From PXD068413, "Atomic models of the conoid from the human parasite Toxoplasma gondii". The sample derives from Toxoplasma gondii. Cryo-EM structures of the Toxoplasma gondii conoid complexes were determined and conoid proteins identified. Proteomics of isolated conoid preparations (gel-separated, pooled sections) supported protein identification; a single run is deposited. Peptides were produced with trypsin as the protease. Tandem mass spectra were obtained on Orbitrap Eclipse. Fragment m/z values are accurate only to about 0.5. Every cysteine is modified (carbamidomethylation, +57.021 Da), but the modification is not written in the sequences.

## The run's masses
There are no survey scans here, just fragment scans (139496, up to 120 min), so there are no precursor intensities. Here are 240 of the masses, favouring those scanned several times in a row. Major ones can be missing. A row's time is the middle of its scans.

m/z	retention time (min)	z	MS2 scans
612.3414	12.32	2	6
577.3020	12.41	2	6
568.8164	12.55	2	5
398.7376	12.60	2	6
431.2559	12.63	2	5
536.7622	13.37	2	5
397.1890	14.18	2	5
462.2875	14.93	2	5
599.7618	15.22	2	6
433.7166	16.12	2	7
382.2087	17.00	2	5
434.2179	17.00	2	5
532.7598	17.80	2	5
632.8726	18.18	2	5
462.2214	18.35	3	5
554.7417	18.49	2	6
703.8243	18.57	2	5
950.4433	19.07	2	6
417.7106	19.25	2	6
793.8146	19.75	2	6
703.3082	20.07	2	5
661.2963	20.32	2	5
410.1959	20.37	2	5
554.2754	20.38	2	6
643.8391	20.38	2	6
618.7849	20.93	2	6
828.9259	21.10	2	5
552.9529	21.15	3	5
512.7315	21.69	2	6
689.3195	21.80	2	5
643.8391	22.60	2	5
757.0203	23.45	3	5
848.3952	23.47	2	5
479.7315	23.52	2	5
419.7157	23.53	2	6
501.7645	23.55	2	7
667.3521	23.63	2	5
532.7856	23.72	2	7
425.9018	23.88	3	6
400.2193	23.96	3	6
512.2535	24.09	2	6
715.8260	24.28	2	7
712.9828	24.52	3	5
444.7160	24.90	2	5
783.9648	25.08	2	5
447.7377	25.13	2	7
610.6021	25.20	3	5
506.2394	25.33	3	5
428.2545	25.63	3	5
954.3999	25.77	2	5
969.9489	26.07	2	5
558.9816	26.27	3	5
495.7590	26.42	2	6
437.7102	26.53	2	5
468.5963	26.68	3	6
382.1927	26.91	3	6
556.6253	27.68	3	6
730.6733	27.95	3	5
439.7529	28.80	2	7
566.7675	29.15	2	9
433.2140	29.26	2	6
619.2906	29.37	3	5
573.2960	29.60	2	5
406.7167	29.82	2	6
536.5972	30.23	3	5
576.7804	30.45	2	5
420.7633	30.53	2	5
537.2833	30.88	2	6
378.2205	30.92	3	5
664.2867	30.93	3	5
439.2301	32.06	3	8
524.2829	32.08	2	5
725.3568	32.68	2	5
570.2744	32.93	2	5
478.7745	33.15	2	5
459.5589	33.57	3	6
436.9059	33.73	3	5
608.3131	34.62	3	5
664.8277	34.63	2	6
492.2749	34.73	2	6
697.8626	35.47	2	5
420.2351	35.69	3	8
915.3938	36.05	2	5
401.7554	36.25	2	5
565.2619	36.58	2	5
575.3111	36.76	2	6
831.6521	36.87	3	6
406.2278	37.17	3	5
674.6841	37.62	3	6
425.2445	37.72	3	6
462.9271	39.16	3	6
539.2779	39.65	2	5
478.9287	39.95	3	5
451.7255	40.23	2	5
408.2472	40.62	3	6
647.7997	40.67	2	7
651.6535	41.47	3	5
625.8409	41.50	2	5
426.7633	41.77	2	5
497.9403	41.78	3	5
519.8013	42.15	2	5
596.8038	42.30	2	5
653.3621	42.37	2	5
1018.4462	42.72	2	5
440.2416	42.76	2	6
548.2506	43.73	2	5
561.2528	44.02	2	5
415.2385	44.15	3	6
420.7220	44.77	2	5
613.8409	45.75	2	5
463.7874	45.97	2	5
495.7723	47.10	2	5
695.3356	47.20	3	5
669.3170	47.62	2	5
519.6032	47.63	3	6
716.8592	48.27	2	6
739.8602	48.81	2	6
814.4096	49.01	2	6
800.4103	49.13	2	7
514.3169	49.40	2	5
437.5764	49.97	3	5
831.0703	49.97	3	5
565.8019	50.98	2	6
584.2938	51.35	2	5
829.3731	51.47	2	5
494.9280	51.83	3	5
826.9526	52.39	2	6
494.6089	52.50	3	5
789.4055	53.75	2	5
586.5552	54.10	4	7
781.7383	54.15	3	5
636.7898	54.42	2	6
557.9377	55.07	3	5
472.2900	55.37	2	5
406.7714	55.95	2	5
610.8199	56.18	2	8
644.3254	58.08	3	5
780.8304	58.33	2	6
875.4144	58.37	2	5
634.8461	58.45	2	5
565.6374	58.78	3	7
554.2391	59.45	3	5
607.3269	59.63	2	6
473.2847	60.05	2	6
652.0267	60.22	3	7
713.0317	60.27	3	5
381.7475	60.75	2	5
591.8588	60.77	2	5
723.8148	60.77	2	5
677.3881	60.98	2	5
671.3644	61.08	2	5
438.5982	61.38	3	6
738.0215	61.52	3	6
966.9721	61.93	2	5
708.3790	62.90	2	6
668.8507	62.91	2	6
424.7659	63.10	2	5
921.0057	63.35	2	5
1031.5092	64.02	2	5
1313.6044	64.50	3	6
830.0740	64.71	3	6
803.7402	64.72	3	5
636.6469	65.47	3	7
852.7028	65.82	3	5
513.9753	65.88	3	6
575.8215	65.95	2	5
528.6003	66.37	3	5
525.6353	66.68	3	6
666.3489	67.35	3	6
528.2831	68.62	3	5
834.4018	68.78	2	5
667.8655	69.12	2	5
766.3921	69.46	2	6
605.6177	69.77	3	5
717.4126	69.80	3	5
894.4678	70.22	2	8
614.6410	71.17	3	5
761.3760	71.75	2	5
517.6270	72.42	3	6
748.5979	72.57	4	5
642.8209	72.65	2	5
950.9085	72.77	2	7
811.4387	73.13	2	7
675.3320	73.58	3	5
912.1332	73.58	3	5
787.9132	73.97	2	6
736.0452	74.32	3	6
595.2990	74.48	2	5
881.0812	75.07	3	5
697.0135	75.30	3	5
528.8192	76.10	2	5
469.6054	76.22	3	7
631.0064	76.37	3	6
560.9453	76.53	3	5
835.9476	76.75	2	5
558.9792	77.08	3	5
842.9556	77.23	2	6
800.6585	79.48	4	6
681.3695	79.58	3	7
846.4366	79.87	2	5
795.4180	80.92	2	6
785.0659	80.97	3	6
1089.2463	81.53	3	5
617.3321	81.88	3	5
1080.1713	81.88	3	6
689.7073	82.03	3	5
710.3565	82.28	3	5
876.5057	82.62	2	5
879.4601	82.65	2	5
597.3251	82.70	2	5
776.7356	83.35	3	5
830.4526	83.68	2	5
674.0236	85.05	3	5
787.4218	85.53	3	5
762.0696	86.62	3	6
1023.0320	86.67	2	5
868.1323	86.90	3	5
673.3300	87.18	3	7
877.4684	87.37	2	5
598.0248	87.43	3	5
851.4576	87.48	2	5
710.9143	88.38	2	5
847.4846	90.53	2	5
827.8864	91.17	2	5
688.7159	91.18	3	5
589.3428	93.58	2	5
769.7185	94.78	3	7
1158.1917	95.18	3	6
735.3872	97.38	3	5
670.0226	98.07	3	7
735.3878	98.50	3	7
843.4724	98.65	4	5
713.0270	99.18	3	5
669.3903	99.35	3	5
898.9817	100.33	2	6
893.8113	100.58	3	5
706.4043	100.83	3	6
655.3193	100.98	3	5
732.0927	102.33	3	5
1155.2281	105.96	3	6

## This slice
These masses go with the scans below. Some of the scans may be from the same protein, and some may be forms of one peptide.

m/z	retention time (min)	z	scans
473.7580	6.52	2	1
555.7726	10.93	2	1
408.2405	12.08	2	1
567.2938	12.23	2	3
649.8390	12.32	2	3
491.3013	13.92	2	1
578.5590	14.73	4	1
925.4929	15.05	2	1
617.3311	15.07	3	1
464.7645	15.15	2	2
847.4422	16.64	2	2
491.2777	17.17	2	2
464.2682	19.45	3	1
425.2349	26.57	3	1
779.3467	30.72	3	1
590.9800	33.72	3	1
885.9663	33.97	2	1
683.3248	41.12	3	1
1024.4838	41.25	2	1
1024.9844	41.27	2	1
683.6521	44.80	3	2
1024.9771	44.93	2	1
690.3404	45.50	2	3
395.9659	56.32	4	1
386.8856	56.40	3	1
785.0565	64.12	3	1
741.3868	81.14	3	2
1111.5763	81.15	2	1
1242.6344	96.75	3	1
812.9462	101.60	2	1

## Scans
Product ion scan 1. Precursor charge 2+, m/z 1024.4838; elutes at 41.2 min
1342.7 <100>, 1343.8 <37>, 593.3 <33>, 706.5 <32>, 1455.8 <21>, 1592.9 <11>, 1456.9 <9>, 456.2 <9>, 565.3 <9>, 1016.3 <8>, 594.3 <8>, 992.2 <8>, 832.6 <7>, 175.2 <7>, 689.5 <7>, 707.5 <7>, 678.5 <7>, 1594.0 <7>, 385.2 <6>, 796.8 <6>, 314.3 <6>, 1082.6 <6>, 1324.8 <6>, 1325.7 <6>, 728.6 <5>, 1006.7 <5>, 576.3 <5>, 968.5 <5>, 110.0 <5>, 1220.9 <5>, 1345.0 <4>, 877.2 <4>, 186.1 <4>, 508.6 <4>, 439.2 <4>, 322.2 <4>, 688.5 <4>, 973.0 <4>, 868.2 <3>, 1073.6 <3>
Identified fragments: 175.2 = y1; 968.5 = y10; 1082.6 = y11; 1342.7 = y13; 1455.8 = y14; 728.6 = y14^2; 1592.9 = y15; 832.6 = y16^2; 868.2 = y17^2; 186.1 = b2; 314.3 = b3; 385.2 = b4; 456.2 = b5; 593.3 = b6; 706.5 = b7; 1324.8 = y13-18; 439.2 = b5-17; 576.3 = b6-17; 688.5 = b7-18; 689.5 = b7-17; 565.3 = a6; 678.5 = a7; 110.0 = H immonium; 594.3 = b6 iso1; 707.5 = b7 iso1; 1343.8 = y13 iso1; 1456.9 = y14 iso1; 1594.0 = y15 iso1
Proposed sequence: NAQAAHLPYNGYGGGSLSDR 0.99

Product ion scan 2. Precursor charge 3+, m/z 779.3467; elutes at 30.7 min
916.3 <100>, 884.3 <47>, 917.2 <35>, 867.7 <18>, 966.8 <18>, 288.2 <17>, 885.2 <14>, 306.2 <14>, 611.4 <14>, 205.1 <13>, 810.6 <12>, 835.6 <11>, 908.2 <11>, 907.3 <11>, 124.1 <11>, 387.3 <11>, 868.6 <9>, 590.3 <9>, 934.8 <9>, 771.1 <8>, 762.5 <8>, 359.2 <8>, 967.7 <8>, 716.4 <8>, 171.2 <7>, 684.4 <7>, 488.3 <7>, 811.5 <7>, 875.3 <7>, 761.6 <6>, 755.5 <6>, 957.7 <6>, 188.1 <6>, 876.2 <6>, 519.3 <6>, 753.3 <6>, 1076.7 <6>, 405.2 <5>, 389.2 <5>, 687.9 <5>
Identified fragments: 519.3 = y5; 590.3 = y6; 753.3 = y7; 1076.7 = y10; 867.7 = y16^2; 916.3 = y17^2; 611.4 = y17^3; 205.1 = b2; 306.2 = b3; 288.2 = b3-18; 488.3 = b5-18; 387.3 = b4-18 or y4-18; 966.8 = y18^2 or b18^2
Proposed sequence: GM[Oxidation]TVTPPQAM[Oxidation]VDEHGYANNGSK 0.99

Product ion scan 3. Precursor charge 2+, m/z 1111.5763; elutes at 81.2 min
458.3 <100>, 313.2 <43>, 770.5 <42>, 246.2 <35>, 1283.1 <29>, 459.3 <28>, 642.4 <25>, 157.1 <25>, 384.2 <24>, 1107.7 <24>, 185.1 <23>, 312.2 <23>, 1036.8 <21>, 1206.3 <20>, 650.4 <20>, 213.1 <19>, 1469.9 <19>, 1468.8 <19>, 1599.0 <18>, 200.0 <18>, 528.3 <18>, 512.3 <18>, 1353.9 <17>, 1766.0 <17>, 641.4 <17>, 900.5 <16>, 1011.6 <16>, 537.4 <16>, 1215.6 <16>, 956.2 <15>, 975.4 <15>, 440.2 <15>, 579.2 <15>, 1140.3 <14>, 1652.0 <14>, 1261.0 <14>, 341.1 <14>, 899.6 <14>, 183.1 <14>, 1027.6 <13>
Identified fragments: 246.2 = y2; 458.3 = y4; 642.4 = y6; 770.5 = y7; 899.6 = y8; 1107.7 = y10; 1353.9 = y12; 1468.8 = y13; 185.1 = b2; 313.2 = b3; 384.2 = b4; 512.3 = b5; 440.2 = y4-18; 157.1 = a2; 459.3 = y4 iso1; 1469.9 = y13 iso1
Proposed sequence: ALQAQLEDFVAHEQALPDVK 0.99

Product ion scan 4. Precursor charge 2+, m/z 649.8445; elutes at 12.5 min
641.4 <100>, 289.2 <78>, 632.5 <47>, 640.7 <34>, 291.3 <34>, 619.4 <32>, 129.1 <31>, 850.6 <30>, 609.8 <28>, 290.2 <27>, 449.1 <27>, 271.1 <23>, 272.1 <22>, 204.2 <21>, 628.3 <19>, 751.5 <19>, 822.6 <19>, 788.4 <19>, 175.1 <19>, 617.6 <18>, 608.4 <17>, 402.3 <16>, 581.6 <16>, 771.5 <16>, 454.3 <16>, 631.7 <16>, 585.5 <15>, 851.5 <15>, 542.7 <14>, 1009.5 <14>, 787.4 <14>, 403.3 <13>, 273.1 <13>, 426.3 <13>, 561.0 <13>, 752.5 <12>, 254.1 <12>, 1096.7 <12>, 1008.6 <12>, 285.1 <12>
Identified fragments: 204.2 = y2; 291.3 = y3; 449.1 = y5; 619.4 = y7; 271.1 = b2; 751.5 = b7; 850.6 = b8; 454.3 = b9^2; 1008.6 = b10; 129.1 = y1-18; 254.1 = b2-17; 640.7 = parent-18^2; 851.5 = b8 iso1
Proposed sequence: NRPTPNAVGTSGK 0.99

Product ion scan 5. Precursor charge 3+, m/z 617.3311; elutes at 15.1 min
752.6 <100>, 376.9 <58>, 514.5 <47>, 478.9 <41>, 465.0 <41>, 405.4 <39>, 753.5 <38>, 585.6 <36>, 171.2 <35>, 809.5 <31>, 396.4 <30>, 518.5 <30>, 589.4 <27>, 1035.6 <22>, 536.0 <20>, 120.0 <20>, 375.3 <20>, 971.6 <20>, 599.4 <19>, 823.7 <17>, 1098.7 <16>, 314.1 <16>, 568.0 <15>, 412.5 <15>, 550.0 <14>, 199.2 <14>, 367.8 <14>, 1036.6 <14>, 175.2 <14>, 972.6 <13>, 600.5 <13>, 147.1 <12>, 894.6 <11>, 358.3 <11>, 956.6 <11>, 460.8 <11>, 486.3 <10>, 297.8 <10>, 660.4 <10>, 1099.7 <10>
Identified fragments: 147.1 = y1; 752.6 = y7; 823.7 = y8; 894.6 = y9; 297.8 = b6^2; 809.5 = b9; 405.4 = b9^2; 956.6 = b10; 478.9 = b10^2; 514.5 = b11^2; 589.4 = b13-18^2; 376.9 = b8^2 or y7^2; 550.0 = y11^2 or b12^2; 1098.7 = y11 or b12
Proposed sequence: RAHGTAASGFAAPGPRPTK 0.90

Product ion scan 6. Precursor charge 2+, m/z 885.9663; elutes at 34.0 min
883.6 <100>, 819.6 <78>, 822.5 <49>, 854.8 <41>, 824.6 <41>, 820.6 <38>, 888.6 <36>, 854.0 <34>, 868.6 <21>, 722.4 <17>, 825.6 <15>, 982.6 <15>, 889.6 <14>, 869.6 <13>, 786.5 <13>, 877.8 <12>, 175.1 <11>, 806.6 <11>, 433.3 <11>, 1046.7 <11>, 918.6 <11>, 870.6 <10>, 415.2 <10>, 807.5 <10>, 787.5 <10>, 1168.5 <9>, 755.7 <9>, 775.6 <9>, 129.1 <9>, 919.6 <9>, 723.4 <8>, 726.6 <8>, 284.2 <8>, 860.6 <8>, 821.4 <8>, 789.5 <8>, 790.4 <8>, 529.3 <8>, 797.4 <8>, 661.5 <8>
Identified fragments: 175.1 = y1; 786.5 = y7; 883.6 = y8; 982.6 = y9; 433.3 = b4; 661.5 = b6; 789.5 = b7; 888.6 = b8; 415.2 = b4-18; 529.3 = b5-17; 860.6 = a8; 889.6 = b8 iso1
Proposed sequence: IM[Oxidation]ATLDKVPPPM[Oxidation]AAQR 0.90

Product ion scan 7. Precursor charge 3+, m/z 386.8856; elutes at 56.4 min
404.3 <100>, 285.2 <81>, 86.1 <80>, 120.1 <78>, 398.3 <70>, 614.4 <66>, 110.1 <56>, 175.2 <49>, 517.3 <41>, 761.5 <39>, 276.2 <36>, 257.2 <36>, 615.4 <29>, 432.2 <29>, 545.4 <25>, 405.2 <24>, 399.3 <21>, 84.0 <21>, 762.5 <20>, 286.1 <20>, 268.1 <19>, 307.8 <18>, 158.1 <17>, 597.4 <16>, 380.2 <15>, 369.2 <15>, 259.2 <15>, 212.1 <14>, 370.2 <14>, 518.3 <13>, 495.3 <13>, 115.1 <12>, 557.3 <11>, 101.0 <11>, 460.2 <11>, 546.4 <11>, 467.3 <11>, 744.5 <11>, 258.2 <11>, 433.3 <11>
Identified fragments: 175.2 = y1; 276.2 = y2; 404.3 = y3; 517.3 = y4; 614.4 = y5; 307.8 = y5^2; 761.5 = y6; 398.3 = b3; 545.4 = b4; 158.1 = y1-17; 744.5 = y6-17; 380.2 = b3-18; 369.2 = b6-18^2; 259.2 = y4^2 or y2-17; 86.1 = L/I immonium; 110.1 = H immonium; 120.1 = F immonium; 399.3 = b3 iso1; 405.2 = y3 iso1; 518.3 = y4 iso1; 546.4 = b4 iso1; 615.4 = y5 iso1; 762.5 = y6 iso1
Proposed sequence: LFHFPLQTR 0.99

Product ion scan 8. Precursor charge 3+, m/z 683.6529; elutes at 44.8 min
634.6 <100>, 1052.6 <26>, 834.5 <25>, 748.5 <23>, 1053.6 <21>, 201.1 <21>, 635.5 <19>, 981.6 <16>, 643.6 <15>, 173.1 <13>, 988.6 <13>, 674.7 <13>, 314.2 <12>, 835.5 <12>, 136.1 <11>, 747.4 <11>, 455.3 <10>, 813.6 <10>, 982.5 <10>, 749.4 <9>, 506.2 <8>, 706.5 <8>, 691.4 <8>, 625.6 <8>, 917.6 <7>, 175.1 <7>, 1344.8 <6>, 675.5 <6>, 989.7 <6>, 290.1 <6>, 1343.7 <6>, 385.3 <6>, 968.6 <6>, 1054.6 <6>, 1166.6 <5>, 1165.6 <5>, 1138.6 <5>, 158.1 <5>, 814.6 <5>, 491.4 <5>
Compared with scan 1, the neutral mass is about 0.98 Da heavier. The peaks in common include that scan's b3, b4, b7, y1 and y10.
Identified fragments: 175.1 = y1; 290.1 = y2; 634.6 = y6; 691.4 = y7; 748.5 = y8; 968.6 = y10; 1343.7 = y13; 314.2 = b3; 385.3 = b4; 706.5 = b7; 1138.6 = b11; 136.1 = Y immonium; 635.5 = y6 iso1; 749.4 = y8 iso1; 1344.8 = y13 iso1
Proposed sequence: NAQAAHLPYN[Deamidated]GYGGGSLSDR 0.95

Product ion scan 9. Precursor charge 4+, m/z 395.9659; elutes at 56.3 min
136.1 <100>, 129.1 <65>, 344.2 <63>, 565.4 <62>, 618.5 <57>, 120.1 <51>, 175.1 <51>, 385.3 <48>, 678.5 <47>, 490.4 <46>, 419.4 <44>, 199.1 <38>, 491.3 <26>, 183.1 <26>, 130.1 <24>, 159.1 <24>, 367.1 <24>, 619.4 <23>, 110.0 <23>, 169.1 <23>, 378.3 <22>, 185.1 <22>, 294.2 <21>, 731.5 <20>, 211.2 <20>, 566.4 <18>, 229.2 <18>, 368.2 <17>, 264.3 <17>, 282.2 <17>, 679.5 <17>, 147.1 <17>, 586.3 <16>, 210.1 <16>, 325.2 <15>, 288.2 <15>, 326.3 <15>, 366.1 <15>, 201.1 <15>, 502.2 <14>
Identified fragments: 175.1 = y1; 419.4 = y3; 210.1 = y3^2; 490.4 = y4; 618.5 = y5; 731.5 = y6; 344.2 = b4; 169.1 = b2-17; 120.1 = F immonium; 136.1 = Y immonium
Proposed sequence: KGSAYDDLLKAPFR 0.99

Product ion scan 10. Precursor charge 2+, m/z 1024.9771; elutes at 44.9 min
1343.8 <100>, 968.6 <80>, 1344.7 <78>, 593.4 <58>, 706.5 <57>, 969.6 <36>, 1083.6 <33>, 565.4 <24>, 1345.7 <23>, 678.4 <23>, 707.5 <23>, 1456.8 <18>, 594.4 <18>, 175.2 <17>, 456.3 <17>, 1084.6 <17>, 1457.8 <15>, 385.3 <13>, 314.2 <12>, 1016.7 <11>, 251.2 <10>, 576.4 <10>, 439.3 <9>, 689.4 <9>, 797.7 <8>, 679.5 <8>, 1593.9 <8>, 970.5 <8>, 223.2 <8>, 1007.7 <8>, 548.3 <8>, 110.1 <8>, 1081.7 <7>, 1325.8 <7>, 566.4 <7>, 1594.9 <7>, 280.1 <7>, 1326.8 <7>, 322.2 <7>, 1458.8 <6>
Same neutral mass as scan 8, at another charge and at about the same time. The peaks in common include that scan's b3, b4, b7, y1, y10 and y13.
Identified fragments: 175.2 = y1; 968.6 = y10; 1083.6 = y11; 1343.8 = y13; 1456.8 = y14; 1593.9 = y15; 797.7 = y15^2; 314.2 = b3; 385.3 = b4; 456.3 = b5; 593.4 = b6; 706.5 = b7; 1081.7 = b10; 1325.8 = y13-18; 439.3 = b5-17; 576.4 = b6-17; 689.4 = b7-17; 565.4 = a6; 678.4 = a7; 110.1 = H immonium; 594.4 = b6 iso1; 707.5 = b7 iso1; 969.6 = y10 iso1; 1084.6 = y11 iso1; 1326.8 = y13-18 iso1; 1344.7 = y13 iso1; 1457.8 = y14 iso1; 1594.9 = y15 iso1
Proposed sequence: NAQAAHLPYN[Deamidated]GYGGGSLSDR 0.85

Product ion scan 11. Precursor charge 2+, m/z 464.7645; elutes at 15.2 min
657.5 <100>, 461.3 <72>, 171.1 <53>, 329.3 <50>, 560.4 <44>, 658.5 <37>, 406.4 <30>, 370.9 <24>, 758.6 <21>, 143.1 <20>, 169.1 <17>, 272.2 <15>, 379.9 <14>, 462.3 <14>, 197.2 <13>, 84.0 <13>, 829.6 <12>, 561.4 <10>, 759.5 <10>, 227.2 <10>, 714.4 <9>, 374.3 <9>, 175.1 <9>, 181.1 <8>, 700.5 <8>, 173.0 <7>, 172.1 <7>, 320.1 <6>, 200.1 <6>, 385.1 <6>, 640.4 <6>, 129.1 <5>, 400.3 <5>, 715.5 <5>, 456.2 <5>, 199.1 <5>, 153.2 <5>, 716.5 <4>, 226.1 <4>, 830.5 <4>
Identified fragments: 175.1 = y1; 374.3 = y3; 461.3 = y4; 560.4 = y5; 657.5 = y6; 329.3 = y6^2; 758.6 = y7; 379.9 = y7^2; 829.6 = y8; 171.1 = b2; 272.2 = b3; 640.4 = y6-17; 370.9 = y7-18^2; 406.4 = y8-18^2; 153.2 = b2-18; 462.3 = y4 iso1; 561.4 = y5 iso1; 658.5 = y6 iso1; 759.5 = y7 iso1; 830.5 = y8 iso1
Proposed sequence: VATPVSAQR 0.99

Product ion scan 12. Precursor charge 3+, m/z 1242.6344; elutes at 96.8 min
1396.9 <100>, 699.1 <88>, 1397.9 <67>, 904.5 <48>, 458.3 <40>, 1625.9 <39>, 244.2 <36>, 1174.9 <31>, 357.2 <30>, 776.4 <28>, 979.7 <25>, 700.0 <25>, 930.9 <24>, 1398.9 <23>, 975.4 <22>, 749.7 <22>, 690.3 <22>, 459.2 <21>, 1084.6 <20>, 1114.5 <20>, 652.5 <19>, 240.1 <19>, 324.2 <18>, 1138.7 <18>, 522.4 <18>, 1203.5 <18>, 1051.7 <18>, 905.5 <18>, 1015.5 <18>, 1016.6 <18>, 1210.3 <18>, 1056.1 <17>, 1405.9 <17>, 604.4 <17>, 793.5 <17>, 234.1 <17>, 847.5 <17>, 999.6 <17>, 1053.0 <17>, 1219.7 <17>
Identified fragments: 234.1 = y2; 604.4 = y6; 776.4 = y8; 847.5 = y9; 904.5 = y10; 1396.9 = y15; 699.1 = y15^2; 749.7 = y16^2; 1625.9 = y18; 244.2 = b2; 357.2 = b3; 458.3 = b4; 652.5 = b6; 1114.5 = b21^2; 1015.5 = y11-17; 905.5 = y10 iso1; 1397.9 = y15 iso1
Proposed sequence: GWLTPPEPTPQEVAQLQQVGATPGPLQGAGDGEALSK selected as M+1 0.90

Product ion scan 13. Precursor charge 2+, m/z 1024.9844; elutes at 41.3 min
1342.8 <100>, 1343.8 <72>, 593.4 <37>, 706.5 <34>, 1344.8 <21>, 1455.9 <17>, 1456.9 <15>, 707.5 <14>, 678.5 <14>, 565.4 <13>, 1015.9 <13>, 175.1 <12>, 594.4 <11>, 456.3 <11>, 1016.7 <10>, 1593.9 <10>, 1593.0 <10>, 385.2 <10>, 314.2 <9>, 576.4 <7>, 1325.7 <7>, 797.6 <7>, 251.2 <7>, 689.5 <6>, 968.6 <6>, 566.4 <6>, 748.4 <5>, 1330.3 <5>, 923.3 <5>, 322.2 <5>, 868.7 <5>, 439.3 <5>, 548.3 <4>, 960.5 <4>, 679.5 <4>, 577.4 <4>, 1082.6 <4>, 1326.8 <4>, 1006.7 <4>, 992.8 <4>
Identified fragments: 175.1 = y1; 748.4 = y8; 968.6 = y10; 1082.6 = y11; 1342.8 = y13; 1455.9 = y14; 1593.0 = y15; 314.2 = b3; 385.2 = b4; 456.3 = b5; 593.4 = b6; 706.5 = b7; 1325.7 = y13-17; 439.3 = b5-17; 576.4 = b6-17; 689.5 = b7-17; 565.4 = a6; 678.5 = a7; 1015.9 = parent-18^2; 594.4 = b6 iso1; 707.5 = b7 iso1; 1326.8 = y13-17 iso1; 1343.8 = y13 iso1; 1456.9 = y14 iso1; 1593.9 = y15 iso1
Proposed sequence: NAQAAHLPYNGYGGGSLSDR selected as M+1 0.99

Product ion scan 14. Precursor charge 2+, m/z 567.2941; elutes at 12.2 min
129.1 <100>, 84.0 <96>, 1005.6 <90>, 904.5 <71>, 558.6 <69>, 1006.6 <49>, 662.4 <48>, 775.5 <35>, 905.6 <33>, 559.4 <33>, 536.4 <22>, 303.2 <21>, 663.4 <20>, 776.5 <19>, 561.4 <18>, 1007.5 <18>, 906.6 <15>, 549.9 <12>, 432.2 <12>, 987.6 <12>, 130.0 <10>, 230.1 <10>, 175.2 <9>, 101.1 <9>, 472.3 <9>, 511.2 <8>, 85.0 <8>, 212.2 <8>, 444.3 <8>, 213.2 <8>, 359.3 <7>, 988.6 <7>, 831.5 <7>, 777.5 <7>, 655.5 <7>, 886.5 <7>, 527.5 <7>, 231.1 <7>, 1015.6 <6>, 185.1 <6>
Identified fragments: 175.2 = y1; 303.2 = y2; 432.2 = y3; 561.4 = y4; 662.4 = y5; 775.5 = y6; 904.5 = y7; 1005.6 = y8; 230.1 = b2; 359.3 = b3; 472.3 = b4; 831.5 = b7; 886.5 = y7-18; 987.6 = y8-18; 212.2 = b2-18; 101.1 = a1; 558.6 = parent-18^2; 663.4 = y5 iso1; 776.5 = y6 iso1; 905.6 = y7 iso1; 988.6 = y8-18 iso1; 1006.6 = y8 iso1
Proposed sequence: KTELTEEQR 0.99

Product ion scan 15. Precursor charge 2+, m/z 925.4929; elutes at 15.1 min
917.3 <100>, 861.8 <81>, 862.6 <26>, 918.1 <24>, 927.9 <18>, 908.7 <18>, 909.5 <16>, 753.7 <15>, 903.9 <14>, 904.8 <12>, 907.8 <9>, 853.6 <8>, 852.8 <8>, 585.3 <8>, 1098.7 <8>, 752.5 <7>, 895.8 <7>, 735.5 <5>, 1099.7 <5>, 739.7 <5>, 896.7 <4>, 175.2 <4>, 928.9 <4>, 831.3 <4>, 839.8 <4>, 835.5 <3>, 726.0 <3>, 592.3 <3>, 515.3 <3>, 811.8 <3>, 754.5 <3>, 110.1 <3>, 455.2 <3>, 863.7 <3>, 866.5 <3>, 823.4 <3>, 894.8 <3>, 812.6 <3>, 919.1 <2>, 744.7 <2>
Identified fragments: 823.4 = y8; 894.8 = y9; 753.7 = b16^2; 110.1 = H immonium
Proposed sequence: RAHGTAASGFAAPGPRPTK 0.90

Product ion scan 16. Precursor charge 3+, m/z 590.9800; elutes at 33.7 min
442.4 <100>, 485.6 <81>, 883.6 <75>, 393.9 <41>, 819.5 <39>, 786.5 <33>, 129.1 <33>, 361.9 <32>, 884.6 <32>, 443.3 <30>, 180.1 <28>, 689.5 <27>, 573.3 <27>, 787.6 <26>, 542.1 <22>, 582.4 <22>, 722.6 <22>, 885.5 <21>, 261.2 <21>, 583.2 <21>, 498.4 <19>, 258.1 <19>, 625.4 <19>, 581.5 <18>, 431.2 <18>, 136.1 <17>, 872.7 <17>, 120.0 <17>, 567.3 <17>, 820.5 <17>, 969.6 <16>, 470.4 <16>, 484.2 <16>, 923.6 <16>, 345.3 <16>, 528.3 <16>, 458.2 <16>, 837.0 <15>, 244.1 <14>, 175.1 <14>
Same neutral mass as scan 6, in a different charge state and at about the same time. Recurring here: that scan's y1, y7 and y8.
Identified fragments: 175.1 = y1; 689.5 = y6; 345.3 = y6^2; 786.5 = y7; 393.9 = y7^2; 883.6 = y8; 442.4 = y8^2; 261.2 = b2; 542.1 = b10^2; 581.5 = b11-18^2; 884.6 = y8 iso1
Proposed sequence: IM[Oxidation]ATLDKVPPPM[Oxidation]AAQR 0.90

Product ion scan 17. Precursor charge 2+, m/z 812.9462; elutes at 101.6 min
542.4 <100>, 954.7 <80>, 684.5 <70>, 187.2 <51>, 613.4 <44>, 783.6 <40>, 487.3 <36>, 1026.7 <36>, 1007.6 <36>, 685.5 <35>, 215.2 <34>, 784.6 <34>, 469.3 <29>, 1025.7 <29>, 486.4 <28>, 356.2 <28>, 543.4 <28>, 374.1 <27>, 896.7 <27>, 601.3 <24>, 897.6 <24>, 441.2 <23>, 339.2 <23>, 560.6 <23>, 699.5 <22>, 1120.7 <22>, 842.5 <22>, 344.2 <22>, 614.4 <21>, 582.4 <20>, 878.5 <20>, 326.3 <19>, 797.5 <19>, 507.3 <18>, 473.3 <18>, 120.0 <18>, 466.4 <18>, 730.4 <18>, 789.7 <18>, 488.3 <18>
Identified fragments: 542.4 = y5; 613.4 = y6; 684.5 = y7; 783.6 = y8; 896.7 = y9; 1025.7 = y10; 374.1 = b3; 487.3 = b4; 842.5 = b7; 187.2 = y2-17; 1120.7 = y11-18; 356.2 = b3-18; 469.3 = b4-18; 582.4 = b5-18; 543.4 = y5 iso1; 614.4 = y6 iso1; 685.5 = y7 iso1
Proposed sequence: EEDLLELVAAPLQGK 0.99

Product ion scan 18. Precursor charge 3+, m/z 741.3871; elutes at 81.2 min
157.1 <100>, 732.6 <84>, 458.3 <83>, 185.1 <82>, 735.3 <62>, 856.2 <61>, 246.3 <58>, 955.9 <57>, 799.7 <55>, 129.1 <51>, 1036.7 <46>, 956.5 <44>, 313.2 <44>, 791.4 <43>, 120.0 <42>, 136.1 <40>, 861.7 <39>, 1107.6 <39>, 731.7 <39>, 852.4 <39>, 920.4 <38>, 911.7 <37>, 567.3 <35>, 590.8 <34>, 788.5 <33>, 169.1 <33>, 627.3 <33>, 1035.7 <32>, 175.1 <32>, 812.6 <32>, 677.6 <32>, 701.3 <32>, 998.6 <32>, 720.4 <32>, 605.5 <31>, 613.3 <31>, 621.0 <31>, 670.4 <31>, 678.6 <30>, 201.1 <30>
The same neutral mass as scan 3, in a different charge state and at about the same time. Shared peaks include that scan's b2, b3, y2, y4 and y10.
Identified fragments: 246.3 = y2; 458.3 = y4; 1036.7 = y9; 1107.6 = y10; 677.6 = y12^2; 735.3 = y13^2; 799.7 = y14^2; 856.2 = y15^2; 920.4 = y16^2; 955.9 = y17^2; 185.1 = b2; 313.2 = b3; 791.4 = b14^2; 129.1 = y1-18; 120.0 = F immonium
Proposed sequence: ALQAQLEDFVAHEQALPDVK 0.99

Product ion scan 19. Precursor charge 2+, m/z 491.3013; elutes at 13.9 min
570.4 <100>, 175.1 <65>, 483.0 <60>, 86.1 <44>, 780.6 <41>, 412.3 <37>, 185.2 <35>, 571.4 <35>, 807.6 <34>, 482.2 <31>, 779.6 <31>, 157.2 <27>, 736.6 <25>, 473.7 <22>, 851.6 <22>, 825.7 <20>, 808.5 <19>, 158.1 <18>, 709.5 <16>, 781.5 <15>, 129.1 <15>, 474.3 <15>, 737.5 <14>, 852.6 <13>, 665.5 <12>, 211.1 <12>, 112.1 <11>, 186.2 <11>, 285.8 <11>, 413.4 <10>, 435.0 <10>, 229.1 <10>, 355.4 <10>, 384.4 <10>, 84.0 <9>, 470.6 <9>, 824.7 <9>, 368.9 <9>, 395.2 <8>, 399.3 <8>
Identified fragments: 175.1 = y1; 570.4 = y6; 285.8 = y6^2; 435.0 = y9^2; 185.2 = b2; 412.3 = b4; 665.5 = b7; 736.6 = b8; 368.9 = b8^2; 807.6 = b9; 229.1 = y2-17; 709.5 = y7-17; 851.6 = y9-17; 395.2 = b4-17; 384.4 = a4; 157.2 = a2 or y1-18; 399.3 = y4-17 or y8^2; 482.2 = parent-18^2; 413.4 = b4 iso1; 571.4 = y6 iso1; 737.5 = b8 iso1; 808.5 = b9 iso1; 852.6 = y9-17 iso1
Proposed sequence: LAARPGVAAR 0.99

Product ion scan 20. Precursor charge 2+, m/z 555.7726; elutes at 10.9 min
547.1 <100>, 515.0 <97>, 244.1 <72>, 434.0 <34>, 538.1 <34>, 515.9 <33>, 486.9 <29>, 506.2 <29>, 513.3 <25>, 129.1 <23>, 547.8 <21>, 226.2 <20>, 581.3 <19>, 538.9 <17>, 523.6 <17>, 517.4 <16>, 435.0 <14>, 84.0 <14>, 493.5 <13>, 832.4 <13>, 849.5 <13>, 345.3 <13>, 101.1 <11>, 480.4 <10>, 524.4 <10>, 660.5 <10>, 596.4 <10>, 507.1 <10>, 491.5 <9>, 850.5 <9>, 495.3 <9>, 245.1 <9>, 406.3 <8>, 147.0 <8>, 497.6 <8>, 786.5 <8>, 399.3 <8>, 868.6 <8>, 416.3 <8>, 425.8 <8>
Identified fragments: 147.0 = y1; 244.1 = y2; 345.3 = y3; 416.3 = y4; 513.3 = y5; 660.5 = y6; 868.6 = y8; 129.1 = y1-18; 495.3 = y5-18; 581.3 = b5-17; 849.5 = b8-18; 101.1 = a1; 226.2 = y2-18 or b2-17; 547.1 = parent-18^2; 850.5 = b8-18 iso1
Proposed sequence: QNAHM[Oxidation]PATPK 0.99

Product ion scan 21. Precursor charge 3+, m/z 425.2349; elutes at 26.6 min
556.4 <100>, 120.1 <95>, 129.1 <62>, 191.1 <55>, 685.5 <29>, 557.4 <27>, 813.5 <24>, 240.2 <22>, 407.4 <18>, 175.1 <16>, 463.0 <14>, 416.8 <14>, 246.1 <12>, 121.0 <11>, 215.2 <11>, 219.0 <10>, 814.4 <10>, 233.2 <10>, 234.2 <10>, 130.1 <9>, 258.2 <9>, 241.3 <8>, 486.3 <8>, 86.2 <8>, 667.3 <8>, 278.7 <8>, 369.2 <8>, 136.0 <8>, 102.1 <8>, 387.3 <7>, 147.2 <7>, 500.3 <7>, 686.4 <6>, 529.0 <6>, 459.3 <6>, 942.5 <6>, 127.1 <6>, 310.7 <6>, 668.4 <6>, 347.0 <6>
Identified fragments: 175.1 = y1; 246.1 = y2; 459.3 = y4; 556.4 = y5; 278.7 = y5^2; 685.5 = y6; 813.5 = y7; 407.4 = y7^2; 942.5 = y8; 219.0 = b2; 667.3 = y6-18; 463.0 = y8-18^2; 191.1 = a2; 86.2 = L/I immonium; 120.1 = F immonium; 557.4 = y5 iso1; 686.4 = y6 iso1; 814.4 = y7 iso1
Proposed sequence: AFLEKEPNVAR 0.99

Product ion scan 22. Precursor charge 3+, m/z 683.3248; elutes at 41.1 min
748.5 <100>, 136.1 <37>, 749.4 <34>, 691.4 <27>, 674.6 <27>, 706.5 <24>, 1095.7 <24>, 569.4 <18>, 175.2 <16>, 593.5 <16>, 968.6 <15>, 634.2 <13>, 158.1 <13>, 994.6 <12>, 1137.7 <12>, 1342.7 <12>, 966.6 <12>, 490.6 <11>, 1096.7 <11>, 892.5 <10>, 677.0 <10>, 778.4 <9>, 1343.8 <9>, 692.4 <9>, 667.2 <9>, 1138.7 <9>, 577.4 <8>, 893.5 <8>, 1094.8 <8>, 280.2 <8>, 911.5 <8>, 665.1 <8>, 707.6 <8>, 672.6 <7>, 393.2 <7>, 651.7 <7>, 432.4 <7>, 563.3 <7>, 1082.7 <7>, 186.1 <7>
Same neutral mass as scan 1, in a different charge state and at about the same time. Shared peaks include scan 1's b2, b6, b7, y1, y10, y11 and y13.
Identified fragments: 175.2 = y1; 577.4 = y5; 691.4 = y7; 748.5 = y8; 911.5 = y9; 968.6 = y10; 1082.7 = y11; 1342.7 = y13; 186.1 = b2; 593.5 = b6; 706.5 = b7; 966.6 = b9; 1137.7 = b11; 569.4 = b11^2; 136.1 = Y immonium; 692.4 = y7 iso1; 707.6 = b7 iso1; 749.4 = y8 iso1; 1138.7 = b11 iso1; 1343.8 = y13 iso1
Proposed sequence: NAQAAHLPYNGYGGGSLSDR 0.99

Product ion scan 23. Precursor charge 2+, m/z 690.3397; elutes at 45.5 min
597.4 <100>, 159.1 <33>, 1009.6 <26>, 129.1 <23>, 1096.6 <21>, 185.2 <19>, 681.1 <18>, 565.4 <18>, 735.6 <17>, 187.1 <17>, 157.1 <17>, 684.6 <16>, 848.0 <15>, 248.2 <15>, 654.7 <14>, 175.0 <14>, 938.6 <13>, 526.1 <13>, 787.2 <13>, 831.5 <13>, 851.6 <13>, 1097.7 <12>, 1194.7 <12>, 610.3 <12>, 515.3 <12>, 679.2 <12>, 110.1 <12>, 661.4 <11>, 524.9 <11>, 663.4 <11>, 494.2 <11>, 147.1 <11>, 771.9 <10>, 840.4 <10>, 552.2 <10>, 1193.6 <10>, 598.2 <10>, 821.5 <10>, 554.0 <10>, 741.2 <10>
Identified fragments: 147.1 = y1; 494.2 = y4; 851.6 = y7; 938.6 = y8; 1009.6 = y9; 1096.6 = y10; 1193.6 = y11; 597.4 = y11^2; 187.1 = b2; 159.1 = a2; 1097.7 = y10 iso1
Proposed sequence: SVPSASDLELM[Oxidation]SK 0.99

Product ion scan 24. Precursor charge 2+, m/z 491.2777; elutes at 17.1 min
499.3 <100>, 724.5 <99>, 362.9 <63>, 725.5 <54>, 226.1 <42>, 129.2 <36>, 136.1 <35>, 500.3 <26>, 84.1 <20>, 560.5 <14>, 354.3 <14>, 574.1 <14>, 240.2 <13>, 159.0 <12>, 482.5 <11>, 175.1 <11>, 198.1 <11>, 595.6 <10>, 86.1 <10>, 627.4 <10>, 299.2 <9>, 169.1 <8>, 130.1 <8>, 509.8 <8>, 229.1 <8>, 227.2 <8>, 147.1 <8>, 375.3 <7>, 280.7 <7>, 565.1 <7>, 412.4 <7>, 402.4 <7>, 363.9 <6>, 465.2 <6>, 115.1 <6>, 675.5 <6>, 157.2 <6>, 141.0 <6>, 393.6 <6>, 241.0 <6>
Identified fragments: 175.1 = y1; 402.4 = y3; 499.3 = y4; 627.4 = y5; 724.5 = y6; 362.9 = y6^2; 412.4 = y7^2; 159.0 = b2; 157.2 = y1-18; 141.0 = b2-18; 240.2 = b3-18; 465.2 = b5-18; 482.5 = parent-18^2; 500.3 = y4 iso1; 725.5 = y6 iso1
Proposed sequence: ASVPQPVQR 0.95

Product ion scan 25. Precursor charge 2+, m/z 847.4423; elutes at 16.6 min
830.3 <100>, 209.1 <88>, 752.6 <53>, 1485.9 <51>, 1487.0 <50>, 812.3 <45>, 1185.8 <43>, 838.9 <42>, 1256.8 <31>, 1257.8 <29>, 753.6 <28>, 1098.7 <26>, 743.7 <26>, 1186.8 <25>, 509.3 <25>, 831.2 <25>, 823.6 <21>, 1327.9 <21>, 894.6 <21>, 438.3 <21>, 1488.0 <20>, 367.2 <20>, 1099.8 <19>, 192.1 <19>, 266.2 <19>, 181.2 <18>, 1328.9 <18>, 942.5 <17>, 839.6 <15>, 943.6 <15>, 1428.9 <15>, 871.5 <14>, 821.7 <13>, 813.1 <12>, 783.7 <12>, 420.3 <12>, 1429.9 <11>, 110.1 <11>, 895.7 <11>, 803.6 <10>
Compared with scan 5, this peptide measures about 156.10 Da lighter. Recurring here: that scan's y7, y8 and y9.
Identified fragments: 752.6 = y7; 823.6 = y8; 894.6 = y9; 1098.7 = y11; 1185.8 = y12; 1256.8 = y13; 1327.9 = y14; 1428.9 = y15; 1485.9 = y16; 743.7 = y16^2; 812.3 = y17^2; 209.1 = b2; 266.2 = b3; 367.2 = b4; 438.3 = b5; 509.3 = b6; 871.5 = b10; 942.5 = b11; 420.3 = b5-18; 181.2 = a2; 838.9 = parent-18^2; 110.1 = H immonium; 753.6 = y7 iso1; 895.7 = y9 iso1; 1099.8 = y11 iso1; 1186.8 = y12 iso1; 1257.8 = y13 iso1; 1328.9 = y14 iso1; 1429.9 = y15 iso1; 1487.0 = y16 iso1
Proposed sequence: AHGTAASGFAAPGPRPTK 0.99

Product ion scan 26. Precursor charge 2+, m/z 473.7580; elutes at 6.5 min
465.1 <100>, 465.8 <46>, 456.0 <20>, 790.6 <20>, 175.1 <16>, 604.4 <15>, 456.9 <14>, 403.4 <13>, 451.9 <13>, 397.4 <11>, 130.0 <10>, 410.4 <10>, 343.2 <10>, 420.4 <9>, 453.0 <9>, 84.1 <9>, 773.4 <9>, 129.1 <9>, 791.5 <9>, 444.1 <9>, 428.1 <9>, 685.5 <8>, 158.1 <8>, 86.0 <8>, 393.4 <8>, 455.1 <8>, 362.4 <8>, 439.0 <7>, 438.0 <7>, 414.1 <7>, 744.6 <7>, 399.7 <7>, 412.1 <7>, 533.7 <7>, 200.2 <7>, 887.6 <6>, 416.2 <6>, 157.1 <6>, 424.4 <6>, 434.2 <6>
Identified fragments: 175.1 = y1; 420.4 = y4; 604.4 = y6; 790.6 = y8; 343.2 = b3; 414.1 = b4; 685.5 = b7; 157.1 = y1-18; 158.1 = y1-17; 773.4 = y8-17; 397.4 = b4-17; 129.1 = a1; 744.6 = a8; 465.1 = parent-18^2; 86.0 = L/I immonium; 791.5 = y8 iso1
Proposed sequence: RGEALTGSR 0.99

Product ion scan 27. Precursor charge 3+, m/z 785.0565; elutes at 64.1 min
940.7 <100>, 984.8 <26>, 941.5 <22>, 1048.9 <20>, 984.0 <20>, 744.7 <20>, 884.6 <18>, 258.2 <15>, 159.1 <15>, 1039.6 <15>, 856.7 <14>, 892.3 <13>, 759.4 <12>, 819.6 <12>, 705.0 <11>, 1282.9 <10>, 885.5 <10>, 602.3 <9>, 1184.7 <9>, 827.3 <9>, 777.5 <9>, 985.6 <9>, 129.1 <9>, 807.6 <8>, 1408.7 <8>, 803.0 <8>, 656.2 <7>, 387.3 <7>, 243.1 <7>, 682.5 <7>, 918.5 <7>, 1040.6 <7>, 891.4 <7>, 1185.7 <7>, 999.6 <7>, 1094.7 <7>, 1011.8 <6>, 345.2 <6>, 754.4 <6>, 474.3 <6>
Identified fragments: 345.2 = y3; 602.3 = y6; 827.3 = y9; 884.6 = y10; 999.6 = y11; 1184.7 = y14; 1408.7 = y16; 705.0 = y16^2; 754.4 = y17^2; 856.7 = y19^2; 892.3 = y20^2; 940.7 = y21^2; 984.0 = y22^2; 1048.9 = y23^2; 258.2 = b3; 387.3 = b4; 474.3 = b5; 1039.6 = y23-18^2; 885.5 = y10 iso1; 1185.7 = y14 iso1
Proposed sequence: SGLESPAFGVSHGGADGPGAGLSGIR 0.99

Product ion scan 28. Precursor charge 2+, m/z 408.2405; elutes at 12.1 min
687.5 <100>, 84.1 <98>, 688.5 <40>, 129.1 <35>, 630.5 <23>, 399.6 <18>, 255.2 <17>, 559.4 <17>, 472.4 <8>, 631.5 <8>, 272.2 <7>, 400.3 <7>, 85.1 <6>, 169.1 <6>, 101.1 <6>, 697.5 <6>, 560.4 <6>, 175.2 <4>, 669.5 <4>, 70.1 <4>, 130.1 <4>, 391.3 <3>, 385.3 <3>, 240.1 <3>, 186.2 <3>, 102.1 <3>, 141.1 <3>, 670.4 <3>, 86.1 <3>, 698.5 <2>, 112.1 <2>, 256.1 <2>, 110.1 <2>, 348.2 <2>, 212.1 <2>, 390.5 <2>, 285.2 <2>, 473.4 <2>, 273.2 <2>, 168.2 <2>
Identified fragments: 175.2 = y1; 272.2 = y2; 385.3 = y3; 472.4 = y4; 559.4 = y5; 630.5 = y6; 687.5 = y7; 186.2 = b2; 255.2 = y2-17; 669.5 = y7-18; 168.2 = b2-18; 169.1 = b2-17; 240.1 = b3-17; 101.1 = a1; 399.6 = parent-18^2; 70.1 = P immonium; 473.4 = y4 iso1; 560.4 = y5 iso1; 631.5 = y6 iso1; 688.5 = y7 iso1
Proposed sequence: KGASSLPR 0.99

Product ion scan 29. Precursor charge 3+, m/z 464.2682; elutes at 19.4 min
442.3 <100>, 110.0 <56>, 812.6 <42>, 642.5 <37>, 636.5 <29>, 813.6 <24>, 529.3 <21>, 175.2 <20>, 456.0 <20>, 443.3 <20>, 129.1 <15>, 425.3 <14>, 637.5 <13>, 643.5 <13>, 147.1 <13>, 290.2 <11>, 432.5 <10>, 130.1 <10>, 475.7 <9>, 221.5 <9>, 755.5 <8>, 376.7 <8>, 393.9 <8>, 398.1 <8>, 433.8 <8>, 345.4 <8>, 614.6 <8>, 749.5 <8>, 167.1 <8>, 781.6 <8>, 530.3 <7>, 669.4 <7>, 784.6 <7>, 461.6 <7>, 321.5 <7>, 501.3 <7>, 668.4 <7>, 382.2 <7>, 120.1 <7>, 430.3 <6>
Identified fragments: 175.2 = y1; 345.4 = y3; 442.3 = y4; 290.2 = y5^2; 636.5 = y6; 749.5 = y7; 430.3 = b4; 529.3 = b5; 642.5 = b6; 755.5 = b7; 812.6 = b8; 475.7 = b9^2; 425.3 = y4-17; 110.0 = H immonium; 443.3 = y4 iso1; 530.3 = b5 iso1; 637.5 = y6 iso1; 643.5 = b6 iso1; 813.6 = b8 iso1
Proposed sequence: TRDGVLIGHPAVR 0.99

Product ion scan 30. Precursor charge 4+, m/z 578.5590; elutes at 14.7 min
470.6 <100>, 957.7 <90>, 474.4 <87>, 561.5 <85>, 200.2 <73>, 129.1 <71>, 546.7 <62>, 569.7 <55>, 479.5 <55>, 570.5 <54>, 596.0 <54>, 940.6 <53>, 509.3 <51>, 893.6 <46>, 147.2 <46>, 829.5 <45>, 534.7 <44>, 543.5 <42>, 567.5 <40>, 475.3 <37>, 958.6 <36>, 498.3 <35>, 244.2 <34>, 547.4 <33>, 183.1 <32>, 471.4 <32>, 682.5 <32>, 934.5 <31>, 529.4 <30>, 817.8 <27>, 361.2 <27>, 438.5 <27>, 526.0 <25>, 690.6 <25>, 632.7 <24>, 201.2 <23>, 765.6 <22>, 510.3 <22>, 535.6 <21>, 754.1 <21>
Identified fragments: 147.2 = y1; 561.5 = y7; 129.1 = y1-18; 200.2 = y2-18; 526.0 = b12-18^2; 690.6 = b17-18^2
Proposed sequence: GQTGTAAGAKKPGSAGGAKGPGTAGGAK 0.60

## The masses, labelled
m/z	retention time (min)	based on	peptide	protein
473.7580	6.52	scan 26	RGEALTGSR	Uncharacterized protein (A0A125YZ15)
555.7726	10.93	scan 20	QNAHM[Oxidation]PATPK	Uncharacterized protein (A0A125YZ15)
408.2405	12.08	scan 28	KGASSLPR	CEN1
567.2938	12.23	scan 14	KTELTEEQR	CEN1
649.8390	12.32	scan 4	NRPTPNAVGTSGK	Uncharacterized protein (A0A125YZ15)
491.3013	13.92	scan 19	LAARPGVAAR	Uncharacterized protein (A0A125YZ15)
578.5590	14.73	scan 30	GQTGTAAGAKKPGSAGGAKGPGTAGGAK (uncertain)	Uncharacterized protein (S8GNY1), if the peptide is right
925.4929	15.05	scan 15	RAHGTAASGFAAPGPRPTK	Uncharacterized protein (A0A125YZ15)
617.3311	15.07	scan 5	RAHGTAASGFAAPGPRPTK	Uncharacterized protein (A0A125YZ15)
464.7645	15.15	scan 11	VATPVSAQR	Uncharacterized protein (A0A125YZ15)
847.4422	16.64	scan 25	AHGTAASGFAAPGPRPTK	Uncharacterized protein (A0A125YZ15)
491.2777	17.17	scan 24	ASVPQPVQR	Uncharacterized protein (A0A125YZ15)
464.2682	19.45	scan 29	TRDGVLIGHPAVR	Uncharacterized protein (A0A125YZ15)
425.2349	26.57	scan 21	AFLEKEPNVAR	Uncharacterized protein (S8GNY1)
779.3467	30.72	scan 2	GM[Oxidation]TVTPPQAM[Oxidation]VDEHGYANNGSK	Uncharacterized protein (A0A125YZ15)
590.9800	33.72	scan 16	IM[Oxidation]ATLDKVPPPM[Oxidation]AAQR	Uncharacterized protein (A0A125YZ15)
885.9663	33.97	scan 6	IM[Oxidation]ATLDKVPPPM[Oxidation]AAQR	Uncharacterized protein (A0A125YZ15)
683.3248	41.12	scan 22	NAQAAHLPYNGYGGGSLSDR	Uncharacterized protein (A0A125YZ15)
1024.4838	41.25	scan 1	NAQAAHLPYNGYGGGSLSDR	Uncharacterized protein (A0A125YZ15)
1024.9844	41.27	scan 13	NAQAAHLPYNGYGGGSLSDR selected as M+1	Uncharacterized protein (A0A125YZ15)
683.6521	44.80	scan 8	NAQAAHLPYN[Deamidated]GYGGGSLSDR	Uncharacterized protein (A0A125YZ15)
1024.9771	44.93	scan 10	NAQAAHLPYN[Deamidated]GYGGGSLSDR	Uncharacterized protein (A0A125YZ15)
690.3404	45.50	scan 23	SVPSASDLELM[Oxidation]SK	Uncharacterized protein (A0A125YZ15)
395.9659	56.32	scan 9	KGSAYDDLLKAPFR	Uncharacterized protein (S8GNY1)
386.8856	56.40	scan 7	LFHFPLQTR	Uncharacterized protein (S8GNY1)
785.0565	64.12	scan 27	SGLESPAFGVSHGGADGPGAGLSGIR	Phosphatidate cytidylyltransferase (S8F6P0)
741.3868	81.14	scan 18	ALQAQLEDFVAHEQALPDVK	Uncharacterized protein (S8GNY1)
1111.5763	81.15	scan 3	ALQAQLEDFVAHEQALPDVK	Uncharacterized protein (S8GNY1)
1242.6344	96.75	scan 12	GWLTPPEPTPQEVAQLQQVGATPGPLQGAGDGEALSK selected as M+1	Phosphatidate cytidylyltransferase (S8F6P0)
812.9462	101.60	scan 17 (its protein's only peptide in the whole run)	EEDLLELVAAPLQGK	Smg-4/UPF3 family protein (S8EQM1) (rests on one peptide)

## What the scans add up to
- Scans 1, 2, 4, 5, 6, 8, 10, 11, 13, 15, 16, 19, 20, 22, 23, 24, 25, 26 and 29: 13 peptides of Uncharacterized protein (TGME49_263320, A0A125YZ15). These scans cover residues 61-69, 98-110, 113-122, 158-166, 192-214, 273-291, 315-336 and 339-396 of its 403 residues.
- Scans 3, 7, 9, 18 and 21: 4 peptides of Uncharacterized protein (TGME49_202040, S8GNY1). These scans cover residues 555-568, 597-627 and 833-841 of its 1047 residues. Scan 30 may belong here too.
- Scans 12 and 27: 2 peptides of Phosphatidate cytidylyltransferase (TGME49_281980, S8F6P0). These scans cover residues 332-357 and 687-723 of its 1068 residues.
- Scans 14 and 28: 2 peptides of Centrin-1 (CEN1, A0A125YHX7). These scans cover residues 5-12 and 19-27 of its 169 residues.